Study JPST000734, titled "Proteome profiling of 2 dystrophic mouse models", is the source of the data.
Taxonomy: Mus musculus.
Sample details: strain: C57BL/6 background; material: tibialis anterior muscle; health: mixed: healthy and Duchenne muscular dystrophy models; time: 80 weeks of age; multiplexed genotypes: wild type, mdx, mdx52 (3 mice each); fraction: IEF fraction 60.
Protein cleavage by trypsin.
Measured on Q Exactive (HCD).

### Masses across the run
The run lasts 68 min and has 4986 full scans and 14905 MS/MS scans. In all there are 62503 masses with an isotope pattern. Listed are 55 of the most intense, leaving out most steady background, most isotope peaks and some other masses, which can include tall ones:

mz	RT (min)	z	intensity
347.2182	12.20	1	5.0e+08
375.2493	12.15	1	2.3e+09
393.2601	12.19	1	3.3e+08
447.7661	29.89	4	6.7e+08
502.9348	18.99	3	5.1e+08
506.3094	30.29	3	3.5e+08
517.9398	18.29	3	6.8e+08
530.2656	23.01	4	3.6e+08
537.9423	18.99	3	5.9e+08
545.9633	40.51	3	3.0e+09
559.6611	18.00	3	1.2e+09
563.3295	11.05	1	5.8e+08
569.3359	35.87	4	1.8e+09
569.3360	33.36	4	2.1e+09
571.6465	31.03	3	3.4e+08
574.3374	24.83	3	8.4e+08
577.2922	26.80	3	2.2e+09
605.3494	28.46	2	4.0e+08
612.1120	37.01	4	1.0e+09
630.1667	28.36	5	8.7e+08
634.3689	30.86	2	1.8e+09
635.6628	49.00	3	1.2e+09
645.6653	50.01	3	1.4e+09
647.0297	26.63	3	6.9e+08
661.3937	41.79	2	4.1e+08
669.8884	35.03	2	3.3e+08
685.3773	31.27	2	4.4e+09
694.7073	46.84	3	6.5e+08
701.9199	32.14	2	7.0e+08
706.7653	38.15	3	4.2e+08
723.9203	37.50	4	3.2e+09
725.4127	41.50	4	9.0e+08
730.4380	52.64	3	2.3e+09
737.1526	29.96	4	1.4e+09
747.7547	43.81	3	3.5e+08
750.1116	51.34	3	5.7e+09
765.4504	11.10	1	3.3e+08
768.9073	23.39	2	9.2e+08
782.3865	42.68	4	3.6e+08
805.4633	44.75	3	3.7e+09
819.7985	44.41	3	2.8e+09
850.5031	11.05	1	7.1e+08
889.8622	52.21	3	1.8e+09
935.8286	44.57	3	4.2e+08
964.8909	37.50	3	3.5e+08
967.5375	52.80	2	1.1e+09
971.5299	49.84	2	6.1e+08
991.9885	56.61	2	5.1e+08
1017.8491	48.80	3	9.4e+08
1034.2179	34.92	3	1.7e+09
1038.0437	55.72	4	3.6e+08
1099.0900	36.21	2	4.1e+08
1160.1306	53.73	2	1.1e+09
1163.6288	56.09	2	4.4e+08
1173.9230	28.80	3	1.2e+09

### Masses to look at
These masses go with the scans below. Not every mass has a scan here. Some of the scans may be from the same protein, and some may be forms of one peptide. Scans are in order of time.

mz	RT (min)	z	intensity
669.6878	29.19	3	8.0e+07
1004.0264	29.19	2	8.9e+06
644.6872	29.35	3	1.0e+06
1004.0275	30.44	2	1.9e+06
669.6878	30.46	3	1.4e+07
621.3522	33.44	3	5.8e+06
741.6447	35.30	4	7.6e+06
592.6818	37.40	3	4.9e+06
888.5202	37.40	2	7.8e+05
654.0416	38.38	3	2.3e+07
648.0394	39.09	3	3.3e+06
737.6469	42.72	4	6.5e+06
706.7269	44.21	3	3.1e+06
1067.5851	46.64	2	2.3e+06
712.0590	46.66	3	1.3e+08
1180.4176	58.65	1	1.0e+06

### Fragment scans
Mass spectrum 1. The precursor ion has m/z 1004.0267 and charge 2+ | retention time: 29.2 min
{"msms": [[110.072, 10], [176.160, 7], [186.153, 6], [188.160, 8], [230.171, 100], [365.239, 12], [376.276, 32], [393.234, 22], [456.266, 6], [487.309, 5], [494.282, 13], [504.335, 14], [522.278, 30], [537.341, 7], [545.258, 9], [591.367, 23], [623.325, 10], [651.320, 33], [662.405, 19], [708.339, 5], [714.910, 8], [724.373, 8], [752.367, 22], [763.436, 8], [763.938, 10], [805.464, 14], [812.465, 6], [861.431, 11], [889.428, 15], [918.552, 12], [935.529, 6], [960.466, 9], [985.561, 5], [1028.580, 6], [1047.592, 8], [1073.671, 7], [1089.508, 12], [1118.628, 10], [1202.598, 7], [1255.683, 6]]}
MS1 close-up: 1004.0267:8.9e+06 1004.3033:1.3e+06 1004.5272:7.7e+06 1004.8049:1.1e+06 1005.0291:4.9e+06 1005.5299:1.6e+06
Candidate: [TMT6plex]-YEETHAELE[Methyl]ASQK[TMT6plex]
Est. probability: 90%
Protein: Myosin-1 (Myh1, Q5SX40) (or a close relative)
Annotation: 110.072 = Imm-H | 230.171 = tag ion | 365.239 = a(1) | 376.276 = y(1) | 393.234 = b(1) | 487.309 = y(2)-NH3 | 494.282 = a(2) | 504.335 = y(2) | 522.278 = b(2) | 545.258 = b(7) 2+ | 591.367 = y(3) | 623.325 = a(3) | 651.320 = b(3) | 662.405 = y(4) | 724.373 = a(4) | 752.367 = b(4) | 805.464 = y(5) | 861.431 = a(5) | 889.428 = b(5) | 918.552 = y(6) | 960.466 = b(6) | 1047.592 = y(7) | 1089.508 = b(7) | 1118.628 = y(8) | 1202.598 = b(8) | 1255.683 = y(9)

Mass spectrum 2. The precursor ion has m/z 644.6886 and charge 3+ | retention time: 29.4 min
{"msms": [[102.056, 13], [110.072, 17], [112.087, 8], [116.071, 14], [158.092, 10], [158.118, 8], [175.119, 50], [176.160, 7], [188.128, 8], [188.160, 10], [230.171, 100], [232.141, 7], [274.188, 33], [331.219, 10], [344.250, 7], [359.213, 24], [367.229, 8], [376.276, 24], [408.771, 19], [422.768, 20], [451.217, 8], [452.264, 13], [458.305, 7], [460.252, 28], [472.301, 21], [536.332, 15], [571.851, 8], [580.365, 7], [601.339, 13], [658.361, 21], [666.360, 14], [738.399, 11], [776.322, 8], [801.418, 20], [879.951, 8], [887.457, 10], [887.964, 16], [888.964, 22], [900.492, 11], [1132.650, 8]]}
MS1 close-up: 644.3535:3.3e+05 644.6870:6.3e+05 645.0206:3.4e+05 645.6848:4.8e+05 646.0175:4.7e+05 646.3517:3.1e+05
Candidate: [TMT6plex]-ELEGE[Methyl]VENEQK[TMT6plex]R
Est. probability: 90%
Protein: Myosin-1 (Myh1, Q5SX40) (or a close relative)
Annotation: 102.056 = Imm-E | 112.087 = Imm-R-NH3 | 158.092 = y(1)-NH3 | 175.119 = y(1) | 230.171 = tag ion | 331.219 = a(1) | 359.213 = b(1) | 452.264 = y(5) 2+ | 472.301 = b(2) | 601.339 = b(3) | 658.361 = b(4) | 666.360 = y(9) 2+ | 801.418 = b(5) | 900.492 = b(6)

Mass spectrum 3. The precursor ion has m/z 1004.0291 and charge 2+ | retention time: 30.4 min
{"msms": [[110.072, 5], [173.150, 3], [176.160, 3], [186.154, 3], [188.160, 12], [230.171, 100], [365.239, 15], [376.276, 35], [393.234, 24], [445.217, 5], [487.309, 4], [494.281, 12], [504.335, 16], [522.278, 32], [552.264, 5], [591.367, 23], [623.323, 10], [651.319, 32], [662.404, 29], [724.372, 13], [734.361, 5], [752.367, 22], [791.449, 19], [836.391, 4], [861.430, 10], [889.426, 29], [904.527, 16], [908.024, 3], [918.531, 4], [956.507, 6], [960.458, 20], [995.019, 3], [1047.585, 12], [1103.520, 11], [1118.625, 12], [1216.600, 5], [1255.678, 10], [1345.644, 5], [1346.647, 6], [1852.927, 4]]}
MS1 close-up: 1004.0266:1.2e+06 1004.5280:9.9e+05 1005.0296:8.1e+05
The same precursor as scan 1. A modification may sit on another residue here, which would move the fragments between the two sites. The peaks in common include that scan's b(6), y(1), y(2), y(3), y(4), y(7), y(8) and y(9).
Candidate: [TMT6plex]-YEETHAE[Methyl]LEASQK[TMT6plex]
Est. probability: 90%
Protein: Myosin-1 (Myh1, Q5SX40) (or a close relative)
Annotation: 110.072 = Imm-H | 230.171 = tag ion | 365.239 = a(1) | 376.276 = y(1) | 393.234 = b(1) | 487.309 = y(2)-NH3 | 494.281 = a(2) | 504.335 = y(2) | 522.278 = b(2) | 552.264 = b(7) 2+ | 591.367 = y(3) | 623.323 = a(3) | 651.319 = b(3) | 662.404 = y(4) | 724.372 = a(4) | 734.361 = b(4)-H2O | 752.367 = b(4) | 791.449 = y(5) | 861.430 = a(5) | 889.426 = b(5) | 904.527 = y(6) | 960.458 = b(6) | 995.019 = parent-H2O 2+ | 1047.585 = y(7) | 1103.520 = b(7) | 1118.625 = y(8) | 1216.600 = b(8) | 1255.678 = y(9) | 1345.644 = b(9) | 1346.647 = b(9) isotope

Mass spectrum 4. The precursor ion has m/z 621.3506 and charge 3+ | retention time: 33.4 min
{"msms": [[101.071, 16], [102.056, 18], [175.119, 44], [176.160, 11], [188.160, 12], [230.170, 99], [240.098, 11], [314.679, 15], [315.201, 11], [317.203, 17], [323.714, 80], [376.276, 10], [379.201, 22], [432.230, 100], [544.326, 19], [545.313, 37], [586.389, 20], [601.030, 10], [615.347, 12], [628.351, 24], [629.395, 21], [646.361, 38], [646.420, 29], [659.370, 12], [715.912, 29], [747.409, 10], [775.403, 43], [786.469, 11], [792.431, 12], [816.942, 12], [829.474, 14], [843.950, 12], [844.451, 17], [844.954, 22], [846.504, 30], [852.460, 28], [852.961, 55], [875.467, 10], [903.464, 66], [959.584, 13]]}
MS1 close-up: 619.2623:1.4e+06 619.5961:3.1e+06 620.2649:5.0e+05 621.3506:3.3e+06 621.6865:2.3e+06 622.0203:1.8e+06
Candidate: [TMT6plex]-SDLTEQIAEGGK[TMT6plex]R
Est. probability: 99%
Protein: Myosin-1 (Myh1, Q5SX40) (or a close relative)
Annotation: 101.071 = Imm-Q | 102.056 = Imm-E | 175.119 = y(1) | 230.170 = tag ion | 315.201 = y(4)-NH3 2+ | 317.203 = b(1) | 323.714 = y(4) 2+ | 432.230 = b(2) | 544.326 = y(8) 2+ | 545.313 = b(3) | 615.347 = parent-H2O 3+ | 628.351 = b(4)-H2O | 629.395 = y(4)-NH3 | 646.361 = b(4) | 646.420 = y(4) | 659.370 = y(10) 2+ | 715.912 = y(11) 2+ | 747.409 = a(5) | 775.403 = b(5) | 829.474 = y(6)-NH3 | 846.504 = y(6) | 875.467 = a(6) | 903.464 = b(6) | 959.584 = y(7)

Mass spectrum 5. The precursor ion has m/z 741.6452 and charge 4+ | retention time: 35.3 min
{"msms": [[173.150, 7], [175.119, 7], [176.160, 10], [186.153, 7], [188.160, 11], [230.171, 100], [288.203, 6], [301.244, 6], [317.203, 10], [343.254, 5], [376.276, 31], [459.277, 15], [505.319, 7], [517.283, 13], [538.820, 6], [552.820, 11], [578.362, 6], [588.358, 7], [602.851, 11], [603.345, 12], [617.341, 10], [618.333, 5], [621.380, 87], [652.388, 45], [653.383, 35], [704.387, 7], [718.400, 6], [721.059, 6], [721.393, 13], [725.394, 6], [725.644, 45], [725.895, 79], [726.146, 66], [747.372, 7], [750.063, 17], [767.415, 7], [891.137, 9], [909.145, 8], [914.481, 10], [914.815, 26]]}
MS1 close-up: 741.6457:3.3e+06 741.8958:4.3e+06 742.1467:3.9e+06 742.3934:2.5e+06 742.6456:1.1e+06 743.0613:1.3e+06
Candidate: [TMT6plex]-SAETEK[TMT6plex]EMANM[Oxidation]K[TMT6plex]EEFEK[TMT6plex]
Est. probability: 60%
Other contenders: [TMT6plex]-SAETEK[TMT6plex]EM[Oxidation]ANMK[TMT6plex]EEFEK[TMT6plex] - 40%
Protein: Myosin-1 (Myh1, Q5SX40)
Annotation (first sequence): 230.171 = tag ion | 317.203 = b(1) | 376.276 = y(1) | 505.319 = y(2) | 517.283 = b(3) | 552.820 = b(6) 2+ | 617.341 = b(7) 2+ | 618.333 = b(4) | 652.388 = y(3) | 725.644 = parent-CH4SO 4+ | 725.895 = parent-CH4SO 4+ isotope | 726.146 = parent-CH4SO 4+ 2nd isotope | 747.372 = b(5)

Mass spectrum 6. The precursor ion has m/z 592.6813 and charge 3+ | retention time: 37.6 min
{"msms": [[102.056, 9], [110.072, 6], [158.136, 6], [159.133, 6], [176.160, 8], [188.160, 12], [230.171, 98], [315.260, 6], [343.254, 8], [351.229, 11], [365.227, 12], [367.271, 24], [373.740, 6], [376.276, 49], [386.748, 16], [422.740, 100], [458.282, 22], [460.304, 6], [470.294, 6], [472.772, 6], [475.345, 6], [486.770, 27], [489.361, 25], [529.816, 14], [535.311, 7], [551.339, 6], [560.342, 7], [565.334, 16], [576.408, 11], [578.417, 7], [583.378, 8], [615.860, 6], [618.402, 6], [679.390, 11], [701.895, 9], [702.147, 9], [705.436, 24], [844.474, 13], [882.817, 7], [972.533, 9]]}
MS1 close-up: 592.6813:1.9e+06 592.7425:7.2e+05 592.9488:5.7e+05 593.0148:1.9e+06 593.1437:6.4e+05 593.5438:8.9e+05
Candidate: [TMT6plex]-RTLEDQVSELK[TMT6plex]
Est. probability: 99%
Protein: Myosin-1 (Myh1, Q5SX40) (or a close relative)
Annotation: 102.056 = Imm-E | 230.171 = tag ion | 365.227 = b(4) 2+ | 376.276 = y(1) | 422.740 = b(5) 2+ | 470.294 = b(2)-NH3 | 486.770 = b(6) 2+ | 489.361 = y(2) | 583.378 = b(3)-NH3 | 618.402 = y(3) | 705.436 = y(4) | 844.474 = b(5) | 972.533 = b(6)

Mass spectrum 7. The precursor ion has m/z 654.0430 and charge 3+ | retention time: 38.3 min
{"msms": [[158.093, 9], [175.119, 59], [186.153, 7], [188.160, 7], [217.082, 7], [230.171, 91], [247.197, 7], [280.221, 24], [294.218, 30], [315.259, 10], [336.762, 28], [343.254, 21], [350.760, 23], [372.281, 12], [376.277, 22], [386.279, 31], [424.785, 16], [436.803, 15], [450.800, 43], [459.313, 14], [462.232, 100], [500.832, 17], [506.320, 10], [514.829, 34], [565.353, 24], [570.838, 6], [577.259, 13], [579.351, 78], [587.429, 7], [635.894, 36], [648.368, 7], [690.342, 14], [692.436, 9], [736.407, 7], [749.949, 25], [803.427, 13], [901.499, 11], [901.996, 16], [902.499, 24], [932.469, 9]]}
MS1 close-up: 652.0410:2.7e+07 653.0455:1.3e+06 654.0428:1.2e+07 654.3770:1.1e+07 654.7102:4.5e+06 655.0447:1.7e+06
Candidate: [TMT6plex]-K[TMT6plex]IAEQELLDASER
Est. probability: 99%
Protein: Myosin-1 (Myh1, Q5SX40) (or a close relative)
Annotation: 158.093 = y(1)-NH3 | 175.119 = y(1) | 217.082 = int SE | 230.171 = tag ion | 294.218 = b(1) 2+ | 350.760 = b(2) 2+ | 386.279 = b(3) 2+ | 450.800 = b(4) 2+ | 462.232 = y(4) | 506.320 = b(5)-NH3 2+ | 514.829 = b(5) 2+ | 570.838 = b(6)-NH3 2+ | 577.259 = y(5) | 579.351 = b(6) 2+ | 587.429 = b(1) | 635.894 = b(7) 2+ | 648.368 = parent-NH3 3+ | 690.342 = y(6) | 692.436 = b(8) 2+ | 749.949 = b(9) 2+ | 803.427 = y(7) | 932.469 = y(8)

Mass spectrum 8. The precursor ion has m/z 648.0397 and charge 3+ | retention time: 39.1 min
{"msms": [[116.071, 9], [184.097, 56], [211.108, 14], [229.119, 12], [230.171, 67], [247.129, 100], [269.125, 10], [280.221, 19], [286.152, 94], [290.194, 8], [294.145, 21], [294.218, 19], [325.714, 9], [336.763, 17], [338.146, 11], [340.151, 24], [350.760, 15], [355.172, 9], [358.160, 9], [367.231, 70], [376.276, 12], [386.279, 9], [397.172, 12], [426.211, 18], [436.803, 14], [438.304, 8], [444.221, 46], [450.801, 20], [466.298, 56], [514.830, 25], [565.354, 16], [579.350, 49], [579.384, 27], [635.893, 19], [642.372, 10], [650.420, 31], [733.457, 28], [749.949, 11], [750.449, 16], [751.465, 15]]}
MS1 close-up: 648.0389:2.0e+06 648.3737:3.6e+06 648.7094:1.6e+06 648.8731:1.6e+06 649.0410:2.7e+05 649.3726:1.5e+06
Compared with scan 7, the neutral mass is about 18.01 Da lighter. Recurring here: scan 7's b(1) 2+, b(2) 2+, b(3) 2+, b(4) 2+, b(5) 2+, b(6) 2+, b(7) 2+ and b(9) 2+. Moved by the same mass: scan 7's y(4) to 444.221.
Candidate: [TMT6plex]-K[TMT6plex]IAEQELLDASE[Dehydrated]R
Est. probability: 60%
Other contenders: [TMT6plex]-K[TMT6plex]IAEQELLDAS[Dehydrated]ER - 25%
Protein: Myosin-1 (Myh1, Q5SX40) (or a close relative)
Annotation (first sequence): 230.171 = tag ion | 269.125 = y(2)-NH3 | 286.152 = y(2) | 294.218 = b(1) 2+ | 350.760 = b(2) 2+ | 355.172 = y(3)-H2O | 386.279 = b(3) 2+ | 426.211 = y(4)-H2O | 444.221 = y(4) | 450.801 = b(4) 2+ | 514.830 = b(5) 2+ | 579.350 = b(6) 2+ | 635.893 = b(7) 2+ | 749.949 = b(9) 2+ | 750.449 = b(9) 2+ isotope

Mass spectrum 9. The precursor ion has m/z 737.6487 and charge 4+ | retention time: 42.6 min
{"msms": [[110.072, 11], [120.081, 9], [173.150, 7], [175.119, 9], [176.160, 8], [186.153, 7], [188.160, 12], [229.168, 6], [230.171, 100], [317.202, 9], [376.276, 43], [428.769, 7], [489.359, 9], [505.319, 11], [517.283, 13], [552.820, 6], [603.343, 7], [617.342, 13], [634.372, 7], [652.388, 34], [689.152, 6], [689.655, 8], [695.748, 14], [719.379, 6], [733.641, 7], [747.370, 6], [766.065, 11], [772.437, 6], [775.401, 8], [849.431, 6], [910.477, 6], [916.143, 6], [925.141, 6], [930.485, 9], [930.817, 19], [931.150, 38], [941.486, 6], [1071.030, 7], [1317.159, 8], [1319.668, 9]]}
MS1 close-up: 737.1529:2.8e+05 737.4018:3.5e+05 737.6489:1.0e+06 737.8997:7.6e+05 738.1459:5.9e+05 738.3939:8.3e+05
Candidate: [TMT6plex]-SAETEK[TMT6plex]EMANMK[TMT6plex]EEFEK[TMT6plex]
Est. probability: 99%
Protein: Myosin-1 (Myh1, Q5SX40)
Annotation: 120.081 = Imm-F | 230.171 = tag ion | 317.202 = b(1) | 376.276 = y(1) | 505.319 = y(2) | 517.283 = b(3) | 552.820 = b(6) 2+ | 617.342 = b(7) 2+ | 634.372 = y(6) 2+ | 652.388 = y(3) | 719.379 = a(5) | 747.370 = b(5) | 766.065 = b(14) 3+ | 775.401 = b(10) 2+ | 849.431 = y(10)-NH3 2+ | 910.477 = y(5)

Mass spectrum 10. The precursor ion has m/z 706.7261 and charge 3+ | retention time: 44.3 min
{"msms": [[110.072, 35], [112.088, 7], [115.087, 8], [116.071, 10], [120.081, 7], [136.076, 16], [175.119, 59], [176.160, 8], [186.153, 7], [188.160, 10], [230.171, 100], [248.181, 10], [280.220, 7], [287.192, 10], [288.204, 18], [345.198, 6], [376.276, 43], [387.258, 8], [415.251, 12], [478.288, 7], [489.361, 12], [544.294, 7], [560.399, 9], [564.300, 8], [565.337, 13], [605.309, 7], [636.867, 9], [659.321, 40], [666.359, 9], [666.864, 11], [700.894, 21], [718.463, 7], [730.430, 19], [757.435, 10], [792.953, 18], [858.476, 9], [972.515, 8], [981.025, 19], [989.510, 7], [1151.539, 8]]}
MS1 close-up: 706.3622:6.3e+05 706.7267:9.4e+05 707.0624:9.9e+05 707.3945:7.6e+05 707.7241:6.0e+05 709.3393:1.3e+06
Candidate: [TMT6plex]-GQEDLK[TMT6plex]E[Methyl]QLAMVER
Est. probability: 90%
Protein: Myosin-1 (Myh1, Q5SX40) (or a close relative)
Annotation: 112.088 = Imm-R-NH3 | 175.119 = y(1) | 230.171 = tag ion | 287.192 = b(1) | 387.258 = a(2) | 415.251 = b(2) | 544.294 = b(3) | 565.337 = b(6) 2+ | 605.309 = y(5) | 636.867 = b(7) 2+ | 659.321 = b(4) | 700.894 = b(8) 2+ | 730.430 = y(10) 2+ | 757.435 = b(9) 2+ | 792.953 = b(10) 2+ | 858.476 = b(11) 2+ | 989.510 = y(8)

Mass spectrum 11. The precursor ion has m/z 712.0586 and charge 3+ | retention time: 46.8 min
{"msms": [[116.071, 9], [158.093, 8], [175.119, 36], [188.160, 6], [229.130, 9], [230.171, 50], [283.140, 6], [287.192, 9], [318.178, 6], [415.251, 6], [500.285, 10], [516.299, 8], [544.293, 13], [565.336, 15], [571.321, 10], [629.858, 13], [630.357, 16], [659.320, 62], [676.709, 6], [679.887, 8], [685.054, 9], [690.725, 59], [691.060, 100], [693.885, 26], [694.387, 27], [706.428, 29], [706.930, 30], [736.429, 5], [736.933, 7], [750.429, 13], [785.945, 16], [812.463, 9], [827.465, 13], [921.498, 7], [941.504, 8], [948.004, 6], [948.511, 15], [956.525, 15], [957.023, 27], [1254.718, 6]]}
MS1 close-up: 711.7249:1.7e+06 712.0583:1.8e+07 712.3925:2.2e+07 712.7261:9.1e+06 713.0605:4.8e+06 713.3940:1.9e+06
Compared with scan 10, the neutral mass is about 16.00 Da heavier. Shared peaks include scan 10's b(1), b(2), b(3), b(4), b(6) 2+ and y(1).
Candidate: [TMT6plex]-GQEDLK[TMT6plex]EQLAM[Oxidation]VE[Methyl]R
Est. probability: 90%
Protein: Myosin-1 (Myh1, Q5SX40) (or a close relative)
Annotation: 158.093 = y(1)-NH3 | 175.119 = y(1) | 230.171 = tag ion | 287.192 = b(1) | 318.178 = y(2) | 415.251 = b(2) | 500.285 = y(4)-CH4SO | 516.299 = a(3) | 544.293 = b(3) | 565.336 = b(6) 2+ | 571.321 = y(5)-CH4SO | 629.858 = b(7) 2+ | 630.357 = b(7) 2+ isotope | 659.320 = b(4) | 690.725 = parent-CH4SO 3+ | 691.060 = parent-CH4SO 3+ isotope | 693.885 = b(8) 2+ | 694.387 = b(8) 2+ isotope | 750.429 = b(9) 2+ | 785.945 = b(10) 2+ | 812.463 = y(7)-CH4SO | 941.504 = y(8)-CH4SO

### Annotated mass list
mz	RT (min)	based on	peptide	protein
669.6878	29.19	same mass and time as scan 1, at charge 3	[TMT6plex]-YEETHAELE[Methyl]ASQK[TMT6plex]	Myh1 (or a close relative)
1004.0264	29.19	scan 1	[TMT6plex]-YEETHAELE[Methyl]ASQK[TMT6plex]	Myh1 (or a close relative)
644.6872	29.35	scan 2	[TMT6plex]-ELEGE[Methyl]VENEQK[TMT6plex]R	Myh1 (or a close relative)
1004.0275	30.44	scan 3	[TMT6plex]-YEETHAE[Methyl]LEASQK[TMT6plex]	Myh1 (or a close relative)
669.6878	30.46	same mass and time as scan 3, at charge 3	[TMT6plex]-YEETHAE[Methyl]LEASQK[TMT6plex]	Myh1 (or a close relative)
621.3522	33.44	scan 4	[TMT6plex]-SDLTEQIAEGGK[TMT6plex]R	Myh1 (or a close relative)
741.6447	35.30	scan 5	[TMT6plex]-SAETEK[TMT6plex]EMANM[Oxidation]K[TMT6plex]EEFEK[TMT6plex] (site uncertain)	Myh1
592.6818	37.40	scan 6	[TMT6plex]-RTLEDQVSELK[TMT6plex]	Myh1 (or a close relative)
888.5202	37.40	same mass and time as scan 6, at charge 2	[TMT6plex]-RTLEDQVSELK[TMT6plex]	Myh1 (or a close relative)
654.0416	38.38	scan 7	[TMT6plex]-K[TMT6plex]IAEQELLDASER	Myh1 (or a close relative)
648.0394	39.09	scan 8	[TMT6plex]-K[TMT6plex]IAEQELLDASE[Dehydrated]R (site uncertain)	Myh1 (or a close relative)
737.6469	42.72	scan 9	[TMT6plex]-SAETEK[TMT6plex]EMANMK[TMT6plex]EEFEK[TMT6plex]	Myh1
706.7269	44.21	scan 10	[TMT6plex]-GQEDLK[TMT6plex]E[Methyl]QLAMVER	Myh1 (or a close relative)
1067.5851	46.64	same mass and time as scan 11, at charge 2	[TMT6plex]-GQEDLK[TMT6plex]EQLAM[Oxidation]VE[Methyl]R	Myh1 (or a close relative)
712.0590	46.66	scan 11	[TMT6plex]-GQEDLK[TMT6plex]EQLAM[Oxidation]VE[Methyl]R	Myh1 (or a close relative)
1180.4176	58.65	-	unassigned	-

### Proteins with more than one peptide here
- Scans 1, 2, 3, 4, 5, 6, 7, 8, 9, 10 and 11: 7 peptides of Myosin-1 (Myh1, Q5SX40). These scans cover residues 849-865, 1257-1267, 1467-1479, 1517-1529, 1670-1683, 1707-1719 and 1828-1839 of its 1942 residues. 6 of the peptides could also come from a close relative.